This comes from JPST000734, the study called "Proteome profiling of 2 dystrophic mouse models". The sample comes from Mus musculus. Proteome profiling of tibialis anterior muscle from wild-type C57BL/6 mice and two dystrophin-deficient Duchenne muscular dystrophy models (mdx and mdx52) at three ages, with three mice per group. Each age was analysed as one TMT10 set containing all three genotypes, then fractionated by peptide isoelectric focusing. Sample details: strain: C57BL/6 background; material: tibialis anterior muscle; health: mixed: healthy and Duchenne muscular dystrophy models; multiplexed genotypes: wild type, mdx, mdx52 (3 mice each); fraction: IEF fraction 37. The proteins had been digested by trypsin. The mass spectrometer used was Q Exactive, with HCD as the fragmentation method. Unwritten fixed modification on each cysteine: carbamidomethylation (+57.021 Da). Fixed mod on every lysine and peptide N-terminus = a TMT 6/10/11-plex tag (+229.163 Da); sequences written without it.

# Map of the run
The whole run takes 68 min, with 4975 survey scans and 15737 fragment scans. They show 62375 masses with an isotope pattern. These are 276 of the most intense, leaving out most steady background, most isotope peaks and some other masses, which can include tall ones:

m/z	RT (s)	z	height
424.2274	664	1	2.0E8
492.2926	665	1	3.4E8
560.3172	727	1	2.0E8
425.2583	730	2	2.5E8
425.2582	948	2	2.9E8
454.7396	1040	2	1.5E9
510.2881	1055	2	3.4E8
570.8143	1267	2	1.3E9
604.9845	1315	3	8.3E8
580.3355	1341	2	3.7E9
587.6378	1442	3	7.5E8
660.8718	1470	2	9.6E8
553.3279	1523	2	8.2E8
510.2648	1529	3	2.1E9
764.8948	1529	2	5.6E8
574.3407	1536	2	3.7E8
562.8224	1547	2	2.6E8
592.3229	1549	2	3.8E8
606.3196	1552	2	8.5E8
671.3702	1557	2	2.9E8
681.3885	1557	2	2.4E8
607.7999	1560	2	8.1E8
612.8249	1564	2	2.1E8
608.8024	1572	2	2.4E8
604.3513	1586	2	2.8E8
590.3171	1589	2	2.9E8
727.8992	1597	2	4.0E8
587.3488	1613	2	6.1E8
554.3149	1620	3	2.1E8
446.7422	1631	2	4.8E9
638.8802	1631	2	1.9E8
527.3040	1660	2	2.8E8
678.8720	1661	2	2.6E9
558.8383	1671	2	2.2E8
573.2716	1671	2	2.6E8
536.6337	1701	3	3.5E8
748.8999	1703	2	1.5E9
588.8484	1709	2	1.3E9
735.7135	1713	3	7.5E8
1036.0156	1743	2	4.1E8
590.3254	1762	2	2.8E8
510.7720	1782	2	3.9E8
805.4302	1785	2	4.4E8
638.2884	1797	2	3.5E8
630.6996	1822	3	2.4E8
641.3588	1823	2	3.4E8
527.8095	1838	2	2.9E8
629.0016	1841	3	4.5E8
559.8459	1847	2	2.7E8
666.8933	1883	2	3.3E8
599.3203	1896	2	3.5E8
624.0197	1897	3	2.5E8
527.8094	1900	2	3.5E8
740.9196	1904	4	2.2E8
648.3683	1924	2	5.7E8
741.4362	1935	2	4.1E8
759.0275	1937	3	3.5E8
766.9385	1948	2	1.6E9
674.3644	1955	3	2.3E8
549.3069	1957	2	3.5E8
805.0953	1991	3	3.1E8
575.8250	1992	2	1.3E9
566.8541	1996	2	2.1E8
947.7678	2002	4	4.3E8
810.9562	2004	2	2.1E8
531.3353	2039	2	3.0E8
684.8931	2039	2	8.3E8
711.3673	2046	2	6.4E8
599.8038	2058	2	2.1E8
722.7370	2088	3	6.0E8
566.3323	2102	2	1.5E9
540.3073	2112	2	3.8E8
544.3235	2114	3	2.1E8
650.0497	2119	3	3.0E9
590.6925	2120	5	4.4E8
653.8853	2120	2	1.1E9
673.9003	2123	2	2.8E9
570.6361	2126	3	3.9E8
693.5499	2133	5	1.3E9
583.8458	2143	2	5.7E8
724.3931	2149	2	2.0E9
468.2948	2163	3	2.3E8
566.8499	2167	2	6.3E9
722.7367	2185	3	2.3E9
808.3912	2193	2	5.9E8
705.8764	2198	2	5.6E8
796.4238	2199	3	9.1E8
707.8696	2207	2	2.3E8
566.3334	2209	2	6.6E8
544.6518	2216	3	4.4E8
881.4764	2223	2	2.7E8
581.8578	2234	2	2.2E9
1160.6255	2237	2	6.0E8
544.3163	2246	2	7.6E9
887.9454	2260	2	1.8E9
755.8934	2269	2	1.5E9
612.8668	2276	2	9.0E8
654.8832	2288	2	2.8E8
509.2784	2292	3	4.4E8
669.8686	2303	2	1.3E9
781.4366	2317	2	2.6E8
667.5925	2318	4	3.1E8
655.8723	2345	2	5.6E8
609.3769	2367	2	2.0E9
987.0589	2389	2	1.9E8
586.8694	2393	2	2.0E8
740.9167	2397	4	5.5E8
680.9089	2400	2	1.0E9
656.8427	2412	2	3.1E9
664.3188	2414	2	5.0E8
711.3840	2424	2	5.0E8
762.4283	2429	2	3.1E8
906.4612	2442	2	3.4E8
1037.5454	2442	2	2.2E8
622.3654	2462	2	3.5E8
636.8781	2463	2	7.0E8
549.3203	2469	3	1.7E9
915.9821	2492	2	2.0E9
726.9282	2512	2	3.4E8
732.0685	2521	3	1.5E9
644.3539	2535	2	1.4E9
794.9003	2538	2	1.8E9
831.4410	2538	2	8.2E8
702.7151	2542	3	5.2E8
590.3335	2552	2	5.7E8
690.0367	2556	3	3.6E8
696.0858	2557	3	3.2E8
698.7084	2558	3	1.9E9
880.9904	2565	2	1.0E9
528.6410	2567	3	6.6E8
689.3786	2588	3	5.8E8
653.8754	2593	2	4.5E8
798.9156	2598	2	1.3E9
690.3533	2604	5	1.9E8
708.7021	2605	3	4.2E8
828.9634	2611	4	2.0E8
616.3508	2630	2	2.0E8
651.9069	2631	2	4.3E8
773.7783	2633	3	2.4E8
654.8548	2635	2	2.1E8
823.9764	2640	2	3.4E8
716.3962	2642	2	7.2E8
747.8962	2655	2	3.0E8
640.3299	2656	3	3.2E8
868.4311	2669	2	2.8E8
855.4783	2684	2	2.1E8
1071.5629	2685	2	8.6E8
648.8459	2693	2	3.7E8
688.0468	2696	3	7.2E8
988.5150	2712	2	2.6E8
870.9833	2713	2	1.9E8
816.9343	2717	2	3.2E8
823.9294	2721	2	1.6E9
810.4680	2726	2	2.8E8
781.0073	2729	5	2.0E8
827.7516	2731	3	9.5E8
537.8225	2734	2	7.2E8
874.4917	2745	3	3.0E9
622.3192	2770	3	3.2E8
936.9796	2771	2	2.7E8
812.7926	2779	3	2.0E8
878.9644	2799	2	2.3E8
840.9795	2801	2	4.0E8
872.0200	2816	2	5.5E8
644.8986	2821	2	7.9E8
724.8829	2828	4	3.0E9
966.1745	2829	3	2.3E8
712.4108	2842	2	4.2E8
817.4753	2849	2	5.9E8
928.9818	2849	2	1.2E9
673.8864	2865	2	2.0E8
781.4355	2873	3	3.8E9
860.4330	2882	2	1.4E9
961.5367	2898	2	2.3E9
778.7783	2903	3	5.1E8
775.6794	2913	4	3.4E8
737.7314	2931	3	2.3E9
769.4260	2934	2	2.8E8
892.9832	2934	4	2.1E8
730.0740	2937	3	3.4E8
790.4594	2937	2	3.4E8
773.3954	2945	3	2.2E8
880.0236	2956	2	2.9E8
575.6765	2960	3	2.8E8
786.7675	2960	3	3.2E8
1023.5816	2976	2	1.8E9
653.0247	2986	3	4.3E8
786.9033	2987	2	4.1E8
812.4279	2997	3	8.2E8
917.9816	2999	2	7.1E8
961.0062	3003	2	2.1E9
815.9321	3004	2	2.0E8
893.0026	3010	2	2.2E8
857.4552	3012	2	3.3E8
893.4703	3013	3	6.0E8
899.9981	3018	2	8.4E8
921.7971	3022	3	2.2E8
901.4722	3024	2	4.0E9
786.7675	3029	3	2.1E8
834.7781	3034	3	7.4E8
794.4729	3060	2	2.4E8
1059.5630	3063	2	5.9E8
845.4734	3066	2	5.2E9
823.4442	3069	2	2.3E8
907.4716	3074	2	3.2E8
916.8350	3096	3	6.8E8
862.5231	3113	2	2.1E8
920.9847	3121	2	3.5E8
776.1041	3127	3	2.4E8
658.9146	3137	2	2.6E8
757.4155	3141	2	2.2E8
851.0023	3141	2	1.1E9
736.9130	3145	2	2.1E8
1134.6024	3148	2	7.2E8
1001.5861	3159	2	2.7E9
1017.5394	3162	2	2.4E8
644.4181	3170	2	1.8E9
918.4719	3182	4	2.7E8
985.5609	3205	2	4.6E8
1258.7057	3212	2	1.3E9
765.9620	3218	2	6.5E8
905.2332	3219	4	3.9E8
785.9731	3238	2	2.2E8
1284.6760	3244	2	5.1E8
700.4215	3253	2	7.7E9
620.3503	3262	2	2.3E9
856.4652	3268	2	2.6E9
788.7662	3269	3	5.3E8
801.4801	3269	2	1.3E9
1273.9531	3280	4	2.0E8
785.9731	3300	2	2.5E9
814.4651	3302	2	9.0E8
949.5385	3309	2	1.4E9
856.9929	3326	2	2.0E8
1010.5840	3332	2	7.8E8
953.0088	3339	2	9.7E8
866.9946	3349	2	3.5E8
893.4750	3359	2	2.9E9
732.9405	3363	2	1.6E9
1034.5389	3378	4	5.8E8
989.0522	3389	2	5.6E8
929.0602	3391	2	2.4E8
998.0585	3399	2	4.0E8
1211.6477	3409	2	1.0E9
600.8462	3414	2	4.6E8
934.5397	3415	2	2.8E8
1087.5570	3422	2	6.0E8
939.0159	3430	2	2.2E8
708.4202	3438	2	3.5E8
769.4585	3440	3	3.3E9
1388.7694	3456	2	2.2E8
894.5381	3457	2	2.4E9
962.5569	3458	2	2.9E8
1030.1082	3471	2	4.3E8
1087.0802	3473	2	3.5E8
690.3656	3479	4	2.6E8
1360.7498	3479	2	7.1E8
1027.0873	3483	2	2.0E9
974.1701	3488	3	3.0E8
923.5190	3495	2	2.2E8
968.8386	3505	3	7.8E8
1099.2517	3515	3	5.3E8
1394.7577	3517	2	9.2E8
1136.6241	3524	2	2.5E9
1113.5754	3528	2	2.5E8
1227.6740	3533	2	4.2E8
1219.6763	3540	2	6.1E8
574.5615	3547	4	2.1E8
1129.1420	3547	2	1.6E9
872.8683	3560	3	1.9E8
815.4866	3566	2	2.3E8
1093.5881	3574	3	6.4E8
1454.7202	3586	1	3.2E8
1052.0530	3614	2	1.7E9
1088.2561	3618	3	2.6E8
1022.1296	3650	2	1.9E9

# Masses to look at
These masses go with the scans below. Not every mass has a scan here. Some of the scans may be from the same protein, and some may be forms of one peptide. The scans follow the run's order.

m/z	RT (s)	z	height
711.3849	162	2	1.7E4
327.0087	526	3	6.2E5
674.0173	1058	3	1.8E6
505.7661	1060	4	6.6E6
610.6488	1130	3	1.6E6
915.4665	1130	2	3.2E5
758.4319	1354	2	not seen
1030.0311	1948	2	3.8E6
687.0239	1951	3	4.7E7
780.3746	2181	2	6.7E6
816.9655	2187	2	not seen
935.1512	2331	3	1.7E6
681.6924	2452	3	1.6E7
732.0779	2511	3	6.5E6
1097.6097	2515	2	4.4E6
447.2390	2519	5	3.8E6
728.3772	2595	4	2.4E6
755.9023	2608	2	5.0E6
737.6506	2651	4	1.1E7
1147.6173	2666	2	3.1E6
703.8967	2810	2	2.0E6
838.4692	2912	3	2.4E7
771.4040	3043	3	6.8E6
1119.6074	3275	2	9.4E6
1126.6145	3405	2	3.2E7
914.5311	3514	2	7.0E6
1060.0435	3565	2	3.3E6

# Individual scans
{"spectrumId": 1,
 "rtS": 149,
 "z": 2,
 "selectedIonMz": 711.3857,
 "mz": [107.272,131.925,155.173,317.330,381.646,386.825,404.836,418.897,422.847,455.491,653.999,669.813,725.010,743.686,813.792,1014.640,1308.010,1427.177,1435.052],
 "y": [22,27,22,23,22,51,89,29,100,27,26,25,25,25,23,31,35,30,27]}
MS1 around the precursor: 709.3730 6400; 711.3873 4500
Marked peaks: nothing assigned
Putative peptide: unknown

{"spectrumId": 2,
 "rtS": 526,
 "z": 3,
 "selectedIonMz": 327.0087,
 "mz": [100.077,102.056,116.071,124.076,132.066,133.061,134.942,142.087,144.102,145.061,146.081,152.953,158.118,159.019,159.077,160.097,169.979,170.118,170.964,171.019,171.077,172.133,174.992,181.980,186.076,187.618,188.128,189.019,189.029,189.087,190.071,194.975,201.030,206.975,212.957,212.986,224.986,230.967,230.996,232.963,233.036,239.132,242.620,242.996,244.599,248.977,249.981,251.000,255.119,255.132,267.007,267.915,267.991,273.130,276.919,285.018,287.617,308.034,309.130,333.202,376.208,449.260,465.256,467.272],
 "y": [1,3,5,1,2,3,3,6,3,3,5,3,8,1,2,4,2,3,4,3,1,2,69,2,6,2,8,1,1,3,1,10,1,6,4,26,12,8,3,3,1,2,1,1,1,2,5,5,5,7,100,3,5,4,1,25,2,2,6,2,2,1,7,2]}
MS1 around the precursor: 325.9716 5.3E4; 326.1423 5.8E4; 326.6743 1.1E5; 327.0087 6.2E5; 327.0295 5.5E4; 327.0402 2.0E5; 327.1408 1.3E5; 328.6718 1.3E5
Marked peaks: nothing assigned
Putative peptide: no peptide assigned

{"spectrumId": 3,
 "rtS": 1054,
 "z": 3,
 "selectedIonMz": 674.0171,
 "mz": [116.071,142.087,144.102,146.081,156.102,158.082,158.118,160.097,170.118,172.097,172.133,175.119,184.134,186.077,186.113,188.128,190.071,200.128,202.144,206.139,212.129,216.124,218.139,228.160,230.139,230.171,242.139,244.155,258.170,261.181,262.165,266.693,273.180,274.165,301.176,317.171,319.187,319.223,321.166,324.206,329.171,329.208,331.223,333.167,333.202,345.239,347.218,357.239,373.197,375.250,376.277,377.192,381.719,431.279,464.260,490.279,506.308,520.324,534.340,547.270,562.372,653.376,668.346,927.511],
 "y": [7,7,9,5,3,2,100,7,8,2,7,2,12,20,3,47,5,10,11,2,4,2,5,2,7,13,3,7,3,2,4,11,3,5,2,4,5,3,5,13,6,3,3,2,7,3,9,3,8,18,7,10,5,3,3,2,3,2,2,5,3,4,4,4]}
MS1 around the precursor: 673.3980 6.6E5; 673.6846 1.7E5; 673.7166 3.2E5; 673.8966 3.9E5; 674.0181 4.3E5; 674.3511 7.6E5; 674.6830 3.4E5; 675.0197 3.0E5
Marked peaks: 230.171 -> intact tag, 266.693 -> y_2 2+, 324.206 -> y_3 2+, 376.277 -> y_1, 381.719 -> y_4 2+, 464.260 -> b_6 2+, 547.270 -> y_7 2+, 668.346 -> prec-NH3 3+, 927.511 -> b_6
Putative peptide: SRLEPDSEDDDRK
How sure: 90%

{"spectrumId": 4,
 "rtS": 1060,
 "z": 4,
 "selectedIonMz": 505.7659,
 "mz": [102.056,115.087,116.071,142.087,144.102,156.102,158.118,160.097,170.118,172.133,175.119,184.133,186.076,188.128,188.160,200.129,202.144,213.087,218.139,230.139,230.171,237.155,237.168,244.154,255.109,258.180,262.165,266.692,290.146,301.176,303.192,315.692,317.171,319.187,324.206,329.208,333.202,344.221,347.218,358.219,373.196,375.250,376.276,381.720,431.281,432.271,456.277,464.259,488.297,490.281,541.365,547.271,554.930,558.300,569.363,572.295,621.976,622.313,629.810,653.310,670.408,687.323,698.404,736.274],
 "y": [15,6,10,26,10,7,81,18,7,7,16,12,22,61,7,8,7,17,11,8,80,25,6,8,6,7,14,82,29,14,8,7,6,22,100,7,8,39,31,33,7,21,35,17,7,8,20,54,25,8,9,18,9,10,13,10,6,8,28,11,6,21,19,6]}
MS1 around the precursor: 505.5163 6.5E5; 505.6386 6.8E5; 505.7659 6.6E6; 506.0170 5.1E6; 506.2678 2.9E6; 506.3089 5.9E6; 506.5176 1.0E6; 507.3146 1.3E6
The same neutral mass as scan 3, in a different charge state and at about the same time. The peaks in common include scan 3's b_6 2+, y_1, y_2 2+, y_3 2+, y_4 2+ and y_7 2+.
Marked peaks: 102.056 -> immonium E, 230.171 -> intact tag, 237.155 -> b_2 2+, 258.180 -> y_2-NH3 2+, 266.692 -> y_2 2+, 315.692 -> y_3-NH3 2+, 324.206 -> y_3 2+, 358.219 -> b_4 2+, 376.276 -> y_1, 381.720 -> y_4 2+, 456.277 -> b_2-NH3, 464.259 -> b_6 2+, 547.271 -> y_7 2+, 569.363 -> b_3-NH3, 572.295 -> b_8 2+, 629.810 -> b_9 2+, 653.310 -> y_9 2+, 687.323 -> b_10 2+, 698.404 -> b_4-NH3
Putative peptide: SRLEPDSEDDDRK
How sure: 99%

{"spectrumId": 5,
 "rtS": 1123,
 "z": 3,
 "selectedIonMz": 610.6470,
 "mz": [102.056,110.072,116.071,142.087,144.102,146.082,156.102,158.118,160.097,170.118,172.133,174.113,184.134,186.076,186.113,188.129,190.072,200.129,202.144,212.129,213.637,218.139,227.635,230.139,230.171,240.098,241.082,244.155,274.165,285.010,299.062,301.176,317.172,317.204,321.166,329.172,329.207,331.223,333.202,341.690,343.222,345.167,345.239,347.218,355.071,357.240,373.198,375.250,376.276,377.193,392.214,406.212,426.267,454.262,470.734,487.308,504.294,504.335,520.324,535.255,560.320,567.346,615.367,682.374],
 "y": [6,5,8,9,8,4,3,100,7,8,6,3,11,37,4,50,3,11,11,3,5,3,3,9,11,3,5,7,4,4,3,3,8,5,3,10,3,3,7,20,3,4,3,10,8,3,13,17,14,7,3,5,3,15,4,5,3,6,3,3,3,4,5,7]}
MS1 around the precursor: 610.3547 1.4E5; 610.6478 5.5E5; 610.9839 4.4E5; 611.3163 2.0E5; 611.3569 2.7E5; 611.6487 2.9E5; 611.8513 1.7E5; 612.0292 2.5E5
Marked peaks: 102.056 -> immonium E, 110.072 -> immonium H, 227.635 -> b_2 2+, 230.171 -> intact tag, 244.155 -> y_2-NH3 2+, 317.204 -> b_1, 341.690 -> b_4 2+, 376.276 -> y_1, 406.212 -> b_5 2+, 426.267 -> a_2, 454.262 -> b_2, 470.734 -> b_6 2+, 487.308 -> y_2-NH3, 504.335 -> y_2, 535.255 -> b_7 2+, 567.346 -> b_3, 615.367 -> y_3-NH3, 682.374 -> b_4
Putative peptide: SHLDEEEEQQK
How sure: 99%

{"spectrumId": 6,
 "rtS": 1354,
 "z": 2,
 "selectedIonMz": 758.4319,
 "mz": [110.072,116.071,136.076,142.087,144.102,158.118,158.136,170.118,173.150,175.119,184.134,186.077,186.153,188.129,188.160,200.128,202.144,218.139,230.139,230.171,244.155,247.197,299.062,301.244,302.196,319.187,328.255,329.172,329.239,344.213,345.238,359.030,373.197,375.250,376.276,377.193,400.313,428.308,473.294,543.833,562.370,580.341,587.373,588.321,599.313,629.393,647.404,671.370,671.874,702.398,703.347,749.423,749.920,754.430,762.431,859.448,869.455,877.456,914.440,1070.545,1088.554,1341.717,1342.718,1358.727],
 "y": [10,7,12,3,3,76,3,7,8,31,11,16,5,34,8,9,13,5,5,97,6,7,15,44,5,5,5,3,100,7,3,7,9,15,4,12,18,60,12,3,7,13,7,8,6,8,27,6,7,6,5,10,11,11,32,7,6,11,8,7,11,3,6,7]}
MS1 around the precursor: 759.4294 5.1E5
Marked peaks: 175.119 -> y_1, 230.171 -> intact tag, 301.244 -> a_1, 329.239 -> b_1, 400.313 -> a_2, 428.308 -> b_2, 473.294 -> internal DK, 588.321 -> internal N(+0.98)DK, 629.393 -> y_3-H2O, 647.404 -> y_3, 671.370 -> b_8 2+, 671.874 -> b_8 2+ isotope, 703.347 -> internal N(+0.98)DKD, 749.423 -> prec-H2O 2+, 749.920 -> prec-NH3 2+, 754.430 -> b_5, 762.431 -> y_4, 859.448 -> y_5-H2O, 869.455 -> b_6, 877.456 -> y_5, 914.440 -> internal PNN(+0.98)DKD, 1070.545 -> y_7-H2O, 1088.554 -> y_7
Putative peptide: VVPNN(+0.98)DKDR
How sure: 90%
Also possible: VVPN(+0.98)NDKDR (prob. 5%)

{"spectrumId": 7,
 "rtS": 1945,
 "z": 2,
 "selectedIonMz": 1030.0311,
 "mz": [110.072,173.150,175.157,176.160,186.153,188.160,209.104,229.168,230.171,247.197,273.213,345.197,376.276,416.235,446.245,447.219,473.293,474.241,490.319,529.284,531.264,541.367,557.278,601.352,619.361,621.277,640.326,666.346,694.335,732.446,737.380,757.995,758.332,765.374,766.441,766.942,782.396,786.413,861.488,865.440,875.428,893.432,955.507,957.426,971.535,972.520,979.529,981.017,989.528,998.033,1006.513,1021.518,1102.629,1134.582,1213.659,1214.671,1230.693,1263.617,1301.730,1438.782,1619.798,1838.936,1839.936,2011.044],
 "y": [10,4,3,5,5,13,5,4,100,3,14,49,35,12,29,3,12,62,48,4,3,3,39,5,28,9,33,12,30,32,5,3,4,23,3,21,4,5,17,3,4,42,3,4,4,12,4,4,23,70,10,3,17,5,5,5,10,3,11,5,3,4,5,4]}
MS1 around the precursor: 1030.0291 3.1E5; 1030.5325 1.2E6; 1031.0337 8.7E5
Marked peaks: 110.072 -> immonium H, 209.104 -> internal HA, 230.171 -> intact tag, 345.197 -> b_1, 376.276 -> y_1, 446.245 -> a_2, 473.293 -> y_2-NH3, 474.241 -> b_2, 490.319 -> y_2, 557.278 -> b_3-CH4SO, 601.352 -> y_3-H2O, 619.361 -> y_3, 621.277 -> b_3, 694.335 -> b_4-CH4SO, 732.446 -> y_4, 758.332 -> b_4, 765.374 -> b_5-CH4SO, 861.488 -> y_5, 893.432 -> b_6-CH4SO, 957.426 -> b_6, 971.535 -> y_6-H2O, 972.520 -> y_6-NH3, 998.033 -> prec-CH4SO 2+, 1006.513 -> b_7-CH4SO, 1021.518 -> prec-NH3 2+, 1102.629 -> y_7, 1134.582 -> b_8-CH4SO, 1213.659 -> y_8-NH3, 1214.671 -> y_8-NH3 isotope, 1230.693 -> y_8, 1263.617 -> b_9-CH4SO, 1301.730 -> y_9, 1438.782 -> y_10
Putative peptide: DEM(+15.99)HAQLQELENK
How sure: 99%

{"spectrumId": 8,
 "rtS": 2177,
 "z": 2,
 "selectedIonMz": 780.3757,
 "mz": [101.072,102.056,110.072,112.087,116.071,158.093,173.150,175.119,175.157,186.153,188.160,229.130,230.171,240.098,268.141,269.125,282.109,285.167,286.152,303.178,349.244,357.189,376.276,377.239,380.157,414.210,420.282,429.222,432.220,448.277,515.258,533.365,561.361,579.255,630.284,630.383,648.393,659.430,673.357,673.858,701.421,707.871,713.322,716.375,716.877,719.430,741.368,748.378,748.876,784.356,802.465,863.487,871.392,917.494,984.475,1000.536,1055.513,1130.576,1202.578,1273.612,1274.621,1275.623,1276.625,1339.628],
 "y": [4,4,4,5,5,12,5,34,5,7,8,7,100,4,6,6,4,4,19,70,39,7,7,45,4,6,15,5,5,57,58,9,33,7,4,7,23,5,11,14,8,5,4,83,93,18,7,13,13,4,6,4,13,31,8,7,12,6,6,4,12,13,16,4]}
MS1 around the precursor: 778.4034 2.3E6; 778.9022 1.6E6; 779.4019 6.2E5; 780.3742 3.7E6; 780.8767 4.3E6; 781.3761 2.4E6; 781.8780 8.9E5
Marked peaks: 101.072 -> immonium Q, 102.056 -> immonium E, 112.087 -> immonium R-NH3, 158.093 -> y_1-NH3, 175.119 -> y_1, 230.171 -> intact tag, 285.167 -> y_2-H2O, 286.152 -> y_2-NH3, 303.178 -> y_2, 349.244 -> a_1, 377.239 -> b_1, 414.210 -> y_3-H2O, 420.282 -> a_2, 432.220 -> y_3, 448.277 -> b_2, 515.258 -> y_4-CH4SO, 533.365 -> a_3, 561.361 -> b_3, 579.255 -> y_4, 630.284 -> y_5-CH4SO, 630.383 -> b_4-H2O, 648.393 -> b_4, 701.421 -> b_5-H2O, 719.430 -> b_5, 748.378 -> prec-CH4SO 2+, 748.876 -> prec-CH4SO 2+ isotope, 802.465 -> b_6-CH4SO, 917.494 -> b_7-CH4SO
Putative peptide: FALSAM(+15.99)DM(+15.99)EQR
How sure: 99%

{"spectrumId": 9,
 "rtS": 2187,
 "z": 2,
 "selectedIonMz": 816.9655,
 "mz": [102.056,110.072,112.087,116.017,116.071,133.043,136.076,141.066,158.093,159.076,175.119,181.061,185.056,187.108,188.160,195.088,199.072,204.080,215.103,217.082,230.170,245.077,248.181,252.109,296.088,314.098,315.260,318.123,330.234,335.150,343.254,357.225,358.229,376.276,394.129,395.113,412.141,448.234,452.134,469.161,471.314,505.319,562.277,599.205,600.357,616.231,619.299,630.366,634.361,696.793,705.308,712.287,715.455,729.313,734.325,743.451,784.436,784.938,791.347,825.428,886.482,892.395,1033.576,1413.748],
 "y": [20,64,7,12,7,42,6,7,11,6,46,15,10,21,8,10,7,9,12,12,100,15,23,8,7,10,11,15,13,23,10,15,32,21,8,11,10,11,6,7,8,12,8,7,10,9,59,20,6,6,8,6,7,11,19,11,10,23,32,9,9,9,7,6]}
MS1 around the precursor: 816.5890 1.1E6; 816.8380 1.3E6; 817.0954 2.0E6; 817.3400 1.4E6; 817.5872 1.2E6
Marked peaks: 102.056 -> immonium E, 230.170 -> intact tag, 330.234 -> a_1, 358.229 -> b_1, 376.276 -> y_1, 471.314 -> b_2, 505.319 -> y_2, 600.357 -> b_3, 634.361 -> y_3, 886.482 -> b_6, 1033.576 -> y_7
Putative peptide: QLESQALEEK
How sure: 90%

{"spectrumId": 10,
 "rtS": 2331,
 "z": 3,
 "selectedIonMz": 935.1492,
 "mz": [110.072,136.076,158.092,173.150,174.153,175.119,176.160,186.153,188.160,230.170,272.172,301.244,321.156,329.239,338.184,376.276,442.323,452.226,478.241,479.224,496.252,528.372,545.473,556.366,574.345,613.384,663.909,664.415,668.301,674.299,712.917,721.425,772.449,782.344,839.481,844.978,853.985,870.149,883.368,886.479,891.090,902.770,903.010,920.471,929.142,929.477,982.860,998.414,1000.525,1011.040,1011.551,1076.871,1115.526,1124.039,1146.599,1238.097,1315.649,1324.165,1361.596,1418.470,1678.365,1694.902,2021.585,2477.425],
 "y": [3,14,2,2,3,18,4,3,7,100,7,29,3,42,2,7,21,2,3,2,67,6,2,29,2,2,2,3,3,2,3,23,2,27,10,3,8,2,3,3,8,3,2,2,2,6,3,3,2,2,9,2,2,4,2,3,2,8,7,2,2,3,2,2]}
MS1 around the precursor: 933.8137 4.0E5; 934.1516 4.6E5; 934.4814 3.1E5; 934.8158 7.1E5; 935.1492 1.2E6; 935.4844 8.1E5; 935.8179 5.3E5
Marked peaks: 136.076 -> immonium Y, 158.092 -> y_1-NH3, 175.119 -> y_1, 230.170 -> intact tag, 301.244 -> a_1, 321.156 -> y_2-NH3, 329.239 -> b_1, 338.184 -> y_2, 442.323 -> b_2, 478.241 -> y_4-H2O, 479.224 -> y_4-NH3, 496.252 -> y_4, 528.372 -> a_3, 556.366 -> b_3, 574.345 -> internal KTD, 613.384 -> b_8 2+, 663.909 -> b_9 2+, 664.415 -> b_9 2+ isotope, 668.301 -> y_6, 712.917 -> b_10-NH3 2+, 721.425 -> b_10 2+, 782.344 -> y_7, 903.010 -> b_13 2+, 929.142 -> prec-NH3 3+, 929.477 -> prec-NH3 3+ isotope, 998.414 -> y_9, 1115.526 -> y_19-NH3 2+, 1124.039 -> y_19 2+, 1361.596 -> y_12
Putative peptide: VLNPSGAKTDTYVTDNGDGTYR with an M+1 precursor
How sure: 99%

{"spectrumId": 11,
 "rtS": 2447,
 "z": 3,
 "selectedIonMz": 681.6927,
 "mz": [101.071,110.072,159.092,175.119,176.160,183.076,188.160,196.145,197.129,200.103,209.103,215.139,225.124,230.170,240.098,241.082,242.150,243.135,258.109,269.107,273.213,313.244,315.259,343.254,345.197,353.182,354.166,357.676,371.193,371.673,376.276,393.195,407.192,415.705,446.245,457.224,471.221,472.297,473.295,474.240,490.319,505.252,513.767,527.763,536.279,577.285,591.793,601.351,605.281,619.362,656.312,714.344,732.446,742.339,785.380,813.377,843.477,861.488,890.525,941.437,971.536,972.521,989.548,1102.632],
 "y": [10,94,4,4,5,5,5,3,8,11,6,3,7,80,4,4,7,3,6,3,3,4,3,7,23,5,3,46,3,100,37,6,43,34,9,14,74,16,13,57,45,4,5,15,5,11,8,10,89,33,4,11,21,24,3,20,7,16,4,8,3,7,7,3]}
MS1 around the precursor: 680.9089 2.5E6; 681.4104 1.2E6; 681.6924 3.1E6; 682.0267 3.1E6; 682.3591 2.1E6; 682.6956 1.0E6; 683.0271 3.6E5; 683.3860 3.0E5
Against scan 7, this peptide measures about 15.99 Da lighter. The peaks in common include that scan's b_1, b_2, y_1, y_2, y_3, y_4, y_5 and y_7. Shifted by that mass: scan 7's b_3 to 605.281, b_4 to 742.339, b_6 to 941.437.
Marked peaks: 101.071 -> immonium Q, 110.072 -> immonium H, 200.103 -> internal AQ, 209.103 -> internal HA, 215.139 -> internal EL-CO, 225.124 -> internal EL-H2O, 230.170 -> intact tag, 240.098 -> internal QE-H2O, 242.150 -> internal QL, 243.135 -> internal EL, 258.109 -> internal QE, 269.107 -> internal MH, 345.197 -> b_1, 353.182 -> internal LQE-H2O, 371.193 -> internal LQE, 371.673 -> b_4 2+, 376.276 -> y_1, 407.192 -> b_5 2+, 446.245 -> a_2, 471.221 -> b_6 2+, 473.295 -> y_2-NH3, 474.240 -> b_2, 490.319 -> y_2, 527.763 -> b_7 2+, 577.285 -> a_3, 591.793 -> b_8 2+, 601.351 -> y_3-H2O, 605.281 -> b_3, 619.362 -> y_3, 656.312 -> b_9 2+, 714.344 -> a_4, 732.446 -> y_4, 742.339 -> b_4, 785.380 -> a_5, 813.377 -> b_5, 843.477 -> y_5-H2O, 861.488 -> y_5, 941.437 -> b_6, 971.536 -> y_6-H2O, 972.521 -> y_6-NH3, 989.548 -> y_6, 1102.632 -> y_7
Putative peptide: DEMHAQLQELENK
How sure: 99%

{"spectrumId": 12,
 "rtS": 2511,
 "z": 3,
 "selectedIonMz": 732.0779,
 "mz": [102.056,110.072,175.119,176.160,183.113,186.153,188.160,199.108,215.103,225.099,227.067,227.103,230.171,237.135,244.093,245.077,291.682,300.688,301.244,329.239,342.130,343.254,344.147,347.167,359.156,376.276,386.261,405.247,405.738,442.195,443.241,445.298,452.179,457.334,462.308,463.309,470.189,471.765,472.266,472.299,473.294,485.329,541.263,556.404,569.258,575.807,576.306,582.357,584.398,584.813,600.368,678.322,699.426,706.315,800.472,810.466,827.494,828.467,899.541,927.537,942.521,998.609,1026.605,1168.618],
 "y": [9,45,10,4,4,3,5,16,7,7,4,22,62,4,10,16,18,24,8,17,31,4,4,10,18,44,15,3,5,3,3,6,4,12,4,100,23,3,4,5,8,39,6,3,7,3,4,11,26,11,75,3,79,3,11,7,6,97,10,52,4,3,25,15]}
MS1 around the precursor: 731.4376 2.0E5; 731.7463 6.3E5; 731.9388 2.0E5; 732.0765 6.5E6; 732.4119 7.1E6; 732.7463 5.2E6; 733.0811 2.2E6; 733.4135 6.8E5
Marked peaks: 102.056 -> immonium E, 110.072 -> immonium H, 199.108 -> internal PE-CO, 215.103 -> internal VD, 225.099 -> internal HS, 227.067 -> internal DE-H2O, 227.103 -> internal PE, 230.171 -> intact tag, 237.135 -> internal VH, 244.093 -> internal DQ, 245.077 -> internal DE, 291.682 -> y_3-H2O 2+, 300.688 -> y_3 2+, 301.244 -> a_1, 329.239 -> b_1, 342.130 -> internal PED, 344.147 -> internal VDE, 376.276 -> y_1, 386.261 -> b_2, 405.247 -> y_5-H2O 2+, 405.738 -> y_5-NH3 2+, 445.298 -> y_2-H2O, 457.334 -> a_3, 463.309 -> y_2, 470.189 -> internal PEDQ, 471.765 -> y_6 2+, 472.266 -> y_6 2+ isotope, 485.329 -> b_3, 556.404 -> a_4, 569.258 -> internal PEDQV, 575.807 -> y_8-H2O 2+, 576.306 -> y_8-H2O 2+ isotope, 582.357 -> y_3-H2O, 584.398 -> b_4, 584.813 -> y_8 2+, 600.368 -> y_3, 699.426 -> b_5, 706.315 -> internal PEDQVH, 800.472 -> a_6, 827.494 -> y_5, 828.467 -> b_6, 899.541 -> a_7, 927.537 -> b_7, 942.521 -> y_6, 998.609 -> a_8, 1026.605 -> b_8, 1168.618 -> y_8
Putative peptide: VGVVDEVVPEDQVHSK
How sure: 99%

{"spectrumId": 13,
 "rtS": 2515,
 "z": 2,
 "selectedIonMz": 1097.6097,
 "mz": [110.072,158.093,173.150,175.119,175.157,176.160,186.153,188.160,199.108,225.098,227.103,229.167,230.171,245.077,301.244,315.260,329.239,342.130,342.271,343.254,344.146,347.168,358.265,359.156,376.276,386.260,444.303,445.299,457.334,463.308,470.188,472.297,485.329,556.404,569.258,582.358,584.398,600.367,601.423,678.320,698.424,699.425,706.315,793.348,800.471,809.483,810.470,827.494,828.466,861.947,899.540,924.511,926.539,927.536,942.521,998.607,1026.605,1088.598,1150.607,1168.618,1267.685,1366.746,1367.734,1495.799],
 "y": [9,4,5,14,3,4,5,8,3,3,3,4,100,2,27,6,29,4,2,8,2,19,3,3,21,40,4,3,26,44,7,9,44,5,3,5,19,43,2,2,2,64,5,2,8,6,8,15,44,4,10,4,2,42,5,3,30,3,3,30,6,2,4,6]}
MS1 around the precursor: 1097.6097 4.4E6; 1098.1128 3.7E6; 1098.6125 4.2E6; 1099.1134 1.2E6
The same neutral mass as scan 12, at another charge and at about the same time. Recurring here: that scan's b_7, b_8, y_1, y_2, y_3, y_5, y_6 and y_8.
Marked peaks: 110.072 -> immonium H, 199.108 -> internal PE-CO, 225.098 -> internal HS, 227.103 -> internal PE, 230.171 -> intact tag, 245.077 -> internal DE, 301.244 -> a_1, 329.239 -> b_1, 342.130 -> internal PED, 344.146 -> internal VDE, 358.265 -> a_2, 376.276 -> y_1, 386.260 -> b_2, 445.299 -> y_2-H2O, 457.334 -> a_3, 463.308 -> y_2, 470.188 -> internal PEDQ, 485.329 -> b_3, 556.404 -> a_4, 569.258 -> internal PEDQV, 582.358 -> y_3-H2O, 584.398 -> b_4, 600.367 -> y_3, 699.425 -> b_5, 706.315 -> internal PEDQVH, 800.471 -> a_6, 809.483 -> y_5-H2O, 827.494 -> y_5, 828.466 -> b_6, 899.540 -> a_7, 924.511 -> y_6-H2O, 927.536 -> b_7, 942.521 -> y_6, 998.607 -> a_8, 1026.605 -> b_8, 1088.598 -> prec-H2O 2+, 1150.607 -> y_8-H2O, 1168.618 -> y_8, 1267.685 -> y_9, 1366.746 -> y_10, 1367.734 -> b_11, 1495.799 -> b_12
Putative peptide: VGVVDEVVPEDQVHSK
How sure: 99%

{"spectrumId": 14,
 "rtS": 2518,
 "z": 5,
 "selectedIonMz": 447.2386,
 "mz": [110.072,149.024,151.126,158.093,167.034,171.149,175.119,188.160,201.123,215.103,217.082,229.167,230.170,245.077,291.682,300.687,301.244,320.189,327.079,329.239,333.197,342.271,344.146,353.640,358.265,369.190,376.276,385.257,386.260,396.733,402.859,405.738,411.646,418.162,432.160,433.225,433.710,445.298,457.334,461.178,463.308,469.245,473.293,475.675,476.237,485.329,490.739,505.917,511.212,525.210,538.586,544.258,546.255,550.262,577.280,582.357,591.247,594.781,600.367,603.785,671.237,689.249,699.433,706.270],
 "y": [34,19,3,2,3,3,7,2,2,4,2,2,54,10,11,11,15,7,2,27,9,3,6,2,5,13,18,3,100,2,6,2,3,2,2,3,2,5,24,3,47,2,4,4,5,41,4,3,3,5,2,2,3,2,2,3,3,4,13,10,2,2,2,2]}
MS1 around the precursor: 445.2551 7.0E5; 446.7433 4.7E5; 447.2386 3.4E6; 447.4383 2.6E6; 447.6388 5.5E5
Marked peaks: nothing assigned
Putative peptide: not identified

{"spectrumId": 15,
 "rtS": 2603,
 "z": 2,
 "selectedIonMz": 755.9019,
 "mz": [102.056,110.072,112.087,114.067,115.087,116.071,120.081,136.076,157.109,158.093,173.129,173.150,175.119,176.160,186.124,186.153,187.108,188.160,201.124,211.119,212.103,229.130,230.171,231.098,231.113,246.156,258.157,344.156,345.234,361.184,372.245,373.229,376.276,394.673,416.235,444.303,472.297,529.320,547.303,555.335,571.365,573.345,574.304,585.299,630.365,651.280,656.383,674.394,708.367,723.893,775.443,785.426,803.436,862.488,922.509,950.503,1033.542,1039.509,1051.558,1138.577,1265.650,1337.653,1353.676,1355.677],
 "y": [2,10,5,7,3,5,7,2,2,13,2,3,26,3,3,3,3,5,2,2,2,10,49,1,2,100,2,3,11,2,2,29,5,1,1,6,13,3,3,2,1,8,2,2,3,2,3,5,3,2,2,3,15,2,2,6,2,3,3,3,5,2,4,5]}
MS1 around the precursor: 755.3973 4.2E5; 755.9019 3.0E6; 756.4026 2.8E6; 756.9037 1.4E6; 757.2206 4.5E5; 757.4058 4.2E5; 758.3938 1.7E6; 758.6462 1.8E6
Marked peaks: 102.056 -> immonium E, 112.087 -> immonium R-NH3, 120.081 -> immonium F, 157.109 -> y_1-H2O, 158.093 -> y_1-NH3, 173.129 -> internal VT-CO, 175.119 -> y_1, 201.124 -> internal VT, 229.130 -> y_2-NH3, 230.171 -> intact tag, 231.098 -> internal TE, 246.156 -> y_2, 344.156 -> y_3-NH3, 345.234 -> a_1, 361.184 -> y_3, 373.229 -> b_1, 444.303 -> a_2, 472.297 -> b_2, 555.335 -> b_3-H2O, 573.345 -> b_3, 656.383 -> b_4-H2O, 674.394 -> b_4, 708.367 -> y_6, 775.443 -> a_5, 785.426 -> b_5-H2O, 803.436 -> b_5, 922.509 -> a_6, 950.503 -> b_6, 1033.542 -> b_7-H2O, 1039.509 -> y_9, 1051.558 -> b_7, 1138.577 -> y_10, 1265.650 -> b_9
Putative peptide: E(+14.02)VTTEFTVDAR
How sure: 90%

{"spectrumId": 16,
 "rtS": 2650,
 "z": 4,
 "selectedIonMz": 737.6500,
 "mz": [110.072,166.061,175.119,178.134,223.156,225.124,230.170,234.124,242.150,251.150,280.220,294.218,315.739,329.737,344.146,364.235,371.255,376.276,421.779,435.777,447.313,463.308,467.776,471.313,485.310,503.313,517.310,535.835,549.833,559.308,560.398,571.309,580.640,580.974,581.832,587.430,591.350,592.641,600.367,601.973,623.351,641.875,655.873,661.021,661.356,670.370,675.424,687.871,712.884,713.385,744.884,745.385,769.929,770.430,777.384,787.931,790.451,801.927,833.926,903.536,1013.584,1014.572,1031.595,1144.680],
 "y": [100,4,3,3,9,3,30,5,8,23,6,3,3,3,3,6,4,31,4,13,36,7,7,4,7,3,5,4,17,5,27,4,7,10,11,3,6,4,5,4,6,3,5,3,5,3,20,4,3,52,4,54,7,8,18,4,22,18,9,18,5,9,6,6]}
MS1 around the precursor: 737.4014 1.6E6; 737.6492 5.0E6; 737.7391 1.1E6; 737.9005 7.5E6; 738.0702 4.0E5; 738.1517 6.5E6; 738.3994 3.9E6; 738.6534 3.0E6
Marked peaks: 110.072 -> immonium H, 223.156 -> internal LH-CO, 230.170 -> intact tag, 242.150 -> internal LQ, 251.150 -> internal LH, 294.218 -> b_1 2+, 329.737 -> b_2 2+, 344.146 -> internal IDD, 364.235 -> internal LHL, 376.276 -> y_1, 447.313 -> y_2, 467.776 -> b_4 2+, 517.310 -> b_5 2+, 560.398 -> y_3, 581.832 -> b_6 2+, 587.430 -> b_1, 601.973 -> b_11 3+, 675.424 -> y_4, 777.384 -> b_9 2+, 790.451 -> y_5, 833.926 -> b_10 2+, 903.536 -> y_6, 1013.584 -> y_7-H2O, 1014.572 -> y_7-NH3, 1031.595 -> y_7, 1144.680 -> y_8
Putative peptide: KAM(+15.99)EVEM(+15.99)EDLHLQIDDIAK
How sure: 99%

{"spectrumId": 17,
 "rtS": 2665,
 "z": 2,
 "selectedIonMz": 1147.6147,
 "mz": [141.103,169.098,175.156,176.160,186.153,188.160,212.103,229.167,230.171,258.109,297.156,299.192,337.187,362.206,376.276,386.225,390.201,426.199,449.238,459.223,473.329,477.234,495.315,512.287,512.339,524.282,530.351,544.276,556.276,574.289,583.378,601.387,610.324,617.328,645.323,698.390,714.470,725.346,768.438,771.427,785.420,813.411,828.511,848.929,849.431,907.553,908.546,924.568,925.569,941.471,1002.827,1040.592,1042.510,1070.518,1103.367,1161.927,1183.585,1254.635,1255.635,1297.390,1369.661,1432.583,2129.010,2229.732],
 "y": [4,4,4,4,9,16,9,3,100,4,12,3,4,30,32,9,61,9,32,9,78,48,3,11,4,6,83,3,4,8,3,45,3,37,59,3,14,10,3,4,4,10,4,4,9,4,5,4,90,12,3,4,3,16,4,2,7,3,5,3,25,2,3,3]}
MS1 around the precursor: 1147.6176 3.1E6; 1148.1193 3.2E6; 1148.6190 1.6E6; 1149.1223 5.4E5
Marked peaks: 141.103 -> internal PA-CO, 169.098 -> internal PA, 212.103 -> internal PN, 230.171 -> intact tag, 258.109 -> internal QE, 297.156 -> internal PAQ, 337.187 -> internal PAPA, 362.206 -> a_1, 376.276 -> y_1, 390.201 -> b_1, 426.199 -> internal PAQE, 449.238 -> a_2, 459.223 -> b_2-H2O, 473.329 -> y_2, 477.234 -> b_2, 512.339 -> y_3-H2O, 530.351 -> y_3, 556.276 -> b_3-H2O, 574.289 -> b_3, 583.378 -> y_4-H2O, 601.387 -> y_4, 610.324 -> internal PAQELA, 617.328 -> a_4, 645.323 -> b_4, 714.470 -> y_5, 785.420 -> a_6, 813.411 -> b_6, 828.511 -> y_6, 908.546 -> y_7-NH3, 925.569 -> y_7, 941.471 -> b_7, 1040.592 -> y_8, 1070.518 -> b_8, 1254.635 -> b_10, 1369.661 -> b_11
Putative peptide: CSPAPAQELADPNLAGPK
How sure: 99%

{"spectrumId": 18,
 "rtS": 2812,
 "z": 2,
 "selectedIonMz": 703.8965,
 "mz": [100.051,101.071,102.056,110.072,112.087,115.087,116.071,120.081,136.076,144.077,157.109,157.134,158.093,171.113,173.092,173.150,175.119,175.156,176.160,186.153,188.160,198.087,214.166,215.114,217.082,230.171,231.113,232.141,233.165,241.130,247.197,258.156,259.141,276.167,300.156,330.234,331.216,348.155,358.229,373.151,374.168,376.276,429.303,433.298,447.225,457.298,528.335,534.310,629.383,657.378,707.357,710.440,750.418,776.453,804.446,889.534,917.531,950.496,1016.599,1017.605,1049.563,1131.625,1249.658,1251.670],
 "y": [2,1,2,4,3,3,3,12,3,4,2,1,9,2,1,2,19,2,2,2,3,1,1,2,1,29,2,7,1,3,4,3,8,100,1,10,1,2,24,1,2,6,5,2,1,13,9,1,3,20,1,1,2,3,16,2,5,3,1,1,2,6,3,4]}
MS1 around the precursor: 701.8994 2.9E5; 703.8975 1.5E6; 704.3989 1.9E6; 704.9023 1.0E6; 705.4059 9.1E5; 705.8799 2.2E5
Marked peaks: 101.071 -> immonium Q, 102.056 -> immonium E, 112.087 -> immonium R-NH3, 120.081 -> immonium F, 157.109 -> y_1-H2O, 158.093 -> y_1-NH3, 171.113 -> internal VA, 175.119 -> y_1, 217.082 -> internal DT, 230.171 -> intact tag, 258.156 -> y_2-H2O, 259.141 -> y_2-NH3, 276.167 -> y_2, 300.156 -> internal VAE, 330.234 -> a_1, 348.155 -> internal AEF, 358.229 -> b_1, 374.168 -> y_3-NH3, 429.303 -> a_2, 447.225 -> internal VAEF, 457.298 -> b_2, 528.335 -> b_3, 629.383 -> a_4, 657.378 -> b_4, 750.418 -> y_6, 776.453 -> a_5, 804.446 -> b_5, 889.534 -> a_6, 917.531 -> b_6, 950.496 -> y_8, 1016.599 -> b_7, 1017.605 -> b_7 isotope, 1049.563 -> y_9, 1131.625 -> b_8
Putative peptide: QVAEFIVDTR
How sure: 99%

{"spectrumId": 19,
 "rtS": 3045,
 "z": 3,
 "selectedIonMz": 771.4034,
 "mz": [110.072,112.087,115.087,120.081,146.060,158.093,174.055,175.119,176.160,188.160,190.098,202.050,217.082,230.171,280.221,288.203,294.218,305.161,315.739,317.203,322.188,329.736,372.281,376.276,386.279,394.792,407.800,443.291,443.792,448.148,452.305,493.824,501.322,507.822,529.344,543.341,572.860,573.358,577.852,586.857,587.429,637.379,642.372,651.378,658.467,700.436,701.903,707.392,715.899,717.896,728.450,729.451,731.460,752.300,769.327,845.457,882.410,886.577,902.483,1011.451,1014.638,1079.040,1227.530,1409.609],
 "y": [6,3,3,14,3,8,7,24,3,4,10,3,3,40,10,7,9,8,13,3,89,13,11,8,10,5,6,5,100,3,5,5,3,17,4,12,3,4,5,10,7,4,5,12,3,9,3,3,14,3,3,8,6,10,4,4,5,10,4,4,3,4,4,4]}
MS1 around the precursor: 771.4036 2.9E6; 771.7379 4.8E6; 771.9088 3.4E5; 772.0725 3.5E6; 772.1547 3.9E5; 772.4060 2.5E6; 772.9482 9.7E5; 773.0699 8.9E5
Marked peaks: 112.087 -> immonium R-NH3, 120.081 -> immonium F, 158.093 -> y_1-NH3, 175.119 -> y_1, 217.082 -> internal SE, 230.171 -> intact tag, 294.218 -> b_1 2+, 305.161 -> y_2-NH3, 322.188 -> y_2, 329.736 -> b_2 2+, 386.279 -> b_3 2+, 443.792 -> b_4 2+, 448.148 -> internal W(+31.99)ND, 507.822 -> b_5 2+, 543.341 -> b_6 2+, 577.852 -> b_7-H2O 2+, 586.857 -> b_7 2+, 587.429 -> b_1, 642.372 -> b_8-H2O 2+, 651.378 -> b_8 2+, 658.467 -> b_2, 707.392 -> b_9-NH3 2+, 715.899 -> b_9 2+, 752.300 -> y_5-NH3, 769.327 -> y_5, 882.410 -> y_6, 886.577 -> b_4, 1011.451 -> y_7, 1014.638 -> b_5, 1227.530 -> y_9, 1409.609 -> y_11-NH3
Putative peptide: KALDQASEEIW(+31.99)NDFR
How sure: 85%

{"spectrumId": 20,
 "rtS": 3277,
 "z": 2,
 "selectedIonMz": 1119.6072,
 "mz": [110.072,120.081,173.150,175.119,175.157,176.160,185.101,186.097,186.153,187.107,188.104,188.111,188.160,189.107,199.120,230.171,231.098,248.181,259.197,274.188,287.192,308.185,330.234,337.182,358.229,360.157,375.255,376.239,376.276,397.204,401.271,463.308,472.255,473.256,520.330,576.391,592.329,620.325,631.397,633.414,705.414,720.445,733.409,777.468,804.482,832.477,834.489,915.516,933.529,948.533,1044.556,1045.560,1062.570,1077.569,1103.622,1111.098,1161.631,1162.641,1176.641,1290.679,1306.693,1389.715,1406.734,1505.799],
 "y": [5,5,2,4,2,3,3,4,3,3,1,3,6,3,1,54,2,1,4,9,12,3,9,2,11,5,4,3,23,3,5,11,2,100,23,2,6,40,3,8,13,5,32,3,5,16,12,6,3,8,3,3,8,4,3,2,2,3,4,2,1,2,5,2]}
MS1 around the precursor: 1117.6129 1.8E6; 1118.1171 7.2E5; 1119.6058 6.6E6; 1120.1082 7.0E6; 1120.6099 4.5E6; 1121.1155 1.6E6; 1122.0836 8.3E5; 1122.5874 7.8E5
Marked peaks: 120.081 -> immonium F, 230.171 -> intact tag, 231.098 -> internal TE, 259.197 -> a_1, 287.192 -> b_1, 330.234 -> a_2, 358.229 -> b_2, 376.276 -> y_1, 463.308 -> y_2, 473.256 -> b_3, 520.330 -> y_3, 592.329 -> a_4, 620.325 -> b_4, 633.414 -> y_4, 705.414 -> a_5, 720.445 -> y_5, 733.409 -> b_5, 777.468 -> y_6, 804.482 -> a_6, 832.477 -> b_6, 834.489 -> y_7, 915.516 -> b_7-H2O, 933.529 -> b_7, 948.533 -> y_8, 1044.556 -> b_8-H2O, 1045.560 -> b_8-H2O isotope, 1062.570 -> b_8, 1077.569 -> y_9, 1111.098 -> prec-NH3 2+, 1161.631 -> b_9, 1162.641 -> b_9 isotope, 1176.641 -> y_10, 1290.679 -> b_10, 1389.715 -> y_12-NH3, 1406.734 -> y_12, 1505.799 -> y_13
Putative peptide: GADFLVTEVENGGSLGSK
How sure: 99%

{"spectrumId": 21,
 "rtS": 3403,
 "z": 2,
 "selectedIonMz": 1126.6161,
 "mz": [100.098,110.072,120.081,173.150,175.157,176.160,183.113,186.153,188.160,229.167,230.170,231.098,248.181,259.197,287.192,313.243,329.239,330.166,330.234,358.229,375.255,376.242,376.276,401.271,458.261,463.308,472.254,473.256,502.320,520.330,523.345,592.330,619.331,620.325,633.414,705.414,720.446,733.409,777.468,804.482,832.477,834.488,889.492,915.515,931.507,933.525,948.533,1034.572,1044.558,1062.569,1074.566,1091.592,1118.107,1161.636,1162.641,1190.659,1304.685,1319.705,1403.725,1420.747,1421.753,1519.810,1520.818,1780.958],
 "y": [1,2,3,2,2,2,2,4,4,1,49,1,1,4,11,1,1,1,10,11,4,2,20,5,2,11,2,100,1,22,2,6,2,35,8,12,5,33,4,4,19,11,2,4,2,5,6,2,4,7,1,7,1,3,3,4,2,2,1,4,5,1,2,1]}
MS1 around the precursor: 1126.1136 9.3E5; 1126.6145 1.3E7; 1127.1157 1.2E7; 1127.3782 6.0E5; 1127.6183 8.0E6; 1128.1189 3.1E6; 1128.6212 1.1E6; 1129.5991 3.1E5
Against scan 20, the neutral mass is about 14.02 Da heavier. The peaks in common include that scan's y_1, y_2, y_3, y_4, y_5, y_6, y_7 and y_8. Shifted by that mass: that scan's b_10 to 1304.685, y_9 to 1091.592, y_10 to 1190.659, y_12 to 1420.747, y_13 to 1519.810.
Marked peaks: 120.081 -> immonium F, 230.170 -> intact tag, 231.098 -> internal TE, 259.197 -> a_1, 287.192 -> b_1, 330.166 -> internal VTE, 330.234 -> a_2, 358.229 -> b_2, 376.276 -> y_1, 463.308 -> y_2, 473.256 -> b_3, 502.320 -> y_3-H2O, 520.330 -> y_3, 592.330 -> a_4, 620.325 -> b_4, 633.414 -> y_4, 705.414 -> a_5, 720.446 -> y_5, 733.409 -> b_5, 777.468 -> y_6, 804.482 -> a_6, 832.477 -> b_6, 834.488 -> y_7, 915.515 -> b_7-H2O, 931.507 -> y_8-NH3, 933.525 -> b_7, 948.533 -> y_8, 1034.572 -> a_8, 1044.558 -> b_8-H2O, 1062.569 -> b_8, 1074.566 -> y_9-NH3, 1091.592 -> y_9, 1118.107 -> prec-NH3 2+, 1161.636 -> b_9, 1162.641 -> b_9 isotope, 1190.659 -> y_10, 1304.685 -> b_10, 1319.705 -> y_11, 1403.725 -> y_12-NH3, 1420.747 -> y_12, 1421.753 -> y_12 isotope, 1519.810 -> y_13, 1520.818 -> y_13 isotope
Putative peptide: GADFLVTEVE(+14.02)NGGSLGSK
How sure: 90%

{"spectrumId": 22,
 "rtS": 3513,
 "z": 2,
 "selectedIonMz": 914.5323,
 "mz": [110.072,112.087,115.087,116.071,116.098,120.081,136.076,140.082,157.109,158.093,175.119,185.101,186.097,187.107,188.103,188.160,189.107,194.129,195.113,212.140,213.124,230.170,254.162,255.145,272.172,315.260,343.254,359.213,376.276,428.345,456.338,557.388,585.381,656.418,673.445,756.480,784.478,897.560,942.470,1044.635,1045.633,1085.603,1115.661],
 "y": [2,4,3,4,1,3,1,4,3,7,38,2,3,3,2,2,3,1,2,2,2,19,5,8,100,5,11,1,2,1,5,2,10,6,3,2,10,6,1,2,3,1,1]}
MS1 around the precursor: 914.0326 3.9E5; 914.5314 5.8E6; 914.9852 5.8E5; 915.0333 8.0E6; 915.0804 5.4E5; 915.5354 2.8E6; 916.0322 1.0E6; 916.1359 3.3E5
Marked peaks: 112.087 -> immonium R-NH3, 120.081 -> immonium F, 157.109 -> y_1-H2O, 158.093 -> y_1-NH3, 175.119 -> y_1, 230.170 -> intact tag, 254.162 -> y_2-H2O, 255.145 -> y_2-NH3, 272.172 -> y_2, 315.260 -> a_1, 343.254 -> b_1, 428.345 -> a_2, 456.338 -> b_2, 557.388 -> a_3, 585.381 -> b_3, 656.418 -> b_4, 756.480 -> a_5, 784.478 -> b_5, 897.560 -> b_6, 1044.635 -> b_7, 1045.633 -> b_7 isotope, 1115.661 -> b_8
Putative peptide: LLEAQLFAGGIVDPR
How sure: 99%

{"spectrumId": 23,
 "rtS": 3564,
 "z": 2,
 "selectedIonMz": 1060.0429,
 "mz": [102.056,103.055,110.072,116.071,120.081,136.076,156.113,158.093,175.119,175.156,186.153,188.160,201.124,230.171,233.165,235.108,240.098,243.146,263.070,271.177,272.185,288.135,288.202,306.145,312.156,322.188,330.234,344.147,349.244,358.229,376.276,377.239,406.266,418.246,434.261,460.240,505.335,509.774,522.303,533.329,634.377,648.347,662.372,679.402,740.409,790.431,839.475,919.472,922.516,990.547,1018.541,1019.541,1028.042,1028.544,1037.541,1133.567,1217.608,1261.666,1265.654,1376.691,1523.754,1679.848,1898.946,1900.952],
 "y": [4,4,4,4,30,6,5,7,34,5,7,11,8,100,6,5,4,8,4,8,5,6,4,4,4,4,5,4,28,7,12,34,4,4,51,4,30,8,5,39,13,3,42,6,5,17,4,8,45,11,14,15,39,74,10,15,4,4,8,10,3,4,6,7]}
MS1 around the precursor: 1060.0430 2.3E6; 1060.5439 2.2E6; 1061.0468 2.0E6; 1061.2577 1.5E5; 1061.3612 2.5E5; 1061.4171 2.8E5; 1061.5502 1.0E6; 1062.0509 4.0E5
Marked peaks: nothing assigned
Putative peptide: unidentified

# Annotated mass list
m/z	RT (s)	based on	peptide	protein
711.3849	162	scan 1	unknown	-
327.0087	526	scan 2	unknown	-
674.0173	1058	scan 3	SRLEPDSEDDDRK	Myo18a
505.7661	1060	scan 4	SRLEPDSEDDDRK	Myo18a
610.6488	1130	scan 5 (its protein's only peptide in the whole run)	SHLDEEEEQQK	Pdcl (rests on one peptide)
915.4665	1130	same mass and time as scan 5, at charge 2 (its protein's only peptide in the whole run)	SHLDEEEEQQK	Pdcl (rests on one peptide)
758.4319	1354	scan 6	VVPNN(+0.98)DKDR (site uncertain)	Flnc
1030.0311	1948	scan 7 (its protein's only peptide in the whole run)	DEM(+15.99)HAQLQELENK	Sun2 (rests on one peptide)
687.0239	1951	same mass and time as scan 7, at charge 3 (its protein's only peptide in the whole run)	DEM(+15.99)HAQLQELENK	Sun2 (rests on one peptide)
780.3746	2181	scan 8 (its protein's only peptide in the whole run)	FALSAM(+15.99)DM(+15.99)EQR	Gls (rests on one peptide)
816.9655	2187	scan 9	QLESQALEEK	Metap2
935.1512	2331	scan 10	VLNPSGAKTDTYVTDNGDGTYR with an M+1 precursor	Flnc
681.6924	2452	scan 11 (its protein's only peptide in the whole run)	DEMHAQLQELENK	Sun2 (rests on one peptide)
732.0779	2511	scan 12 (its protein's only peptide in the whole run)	VGVVDEVVPEDQVHSK	Eci1 (rests on one peptide)
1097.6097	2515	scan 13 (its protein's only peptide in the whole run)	VGVVDEVVPEDQVHSK	Eci1 (rests on one peptide)
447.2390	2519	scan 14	unknown	-
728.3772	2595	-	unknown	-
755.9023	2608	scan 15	E(+14.02)VTTEFTVDAR	Flnc
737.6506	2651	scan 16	KAM(+15.99)EVEM(+15.99)EDLHLQIDDIAK	Myo18a
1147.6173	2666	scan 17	CSPAPAQELADPNLAGPK	Myo18a
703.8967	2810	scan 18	QVAEFIVDTR	Flnc
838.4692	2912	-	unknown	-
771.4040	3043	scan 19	KALDQASEEIW(+31.99)NDFR	Metap2
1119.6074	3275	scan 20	GADFLVTEVENGGSLGSK	Pkm
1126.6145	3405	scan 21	GADFLVTEVE(+14.02)NGGSLGSK	Pkm
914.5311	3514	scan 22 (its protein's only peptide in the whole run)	LLEAQLFAGGIVDPR	Macf1 (rests on one peptide)
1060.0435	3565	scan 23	unknown	-

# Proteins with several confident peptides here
- Scans 3, 4, 16 and 17: 3 peptides of Unconventional myosin-XVIIIa (Myo18a, A0A4Y5WWJ7). These scans cover residues 234-251, 1674-1692 and 2242-2254 of its 2409 residues.
- Scans 6, 10, 15 and 18: 4 peptides of Filamin-C (Flnc, Q8VHX6). These scans cover residues 327-335, 1269-1279, 1293-1314 and 2059-2068 of its 2726 residues.
- Scans 9 and 19: 2 peptides of Methionine aminopeptidase 2 (Metap2, O08663). These scans cover residues 70-79 and 156-170 of its 478 residues.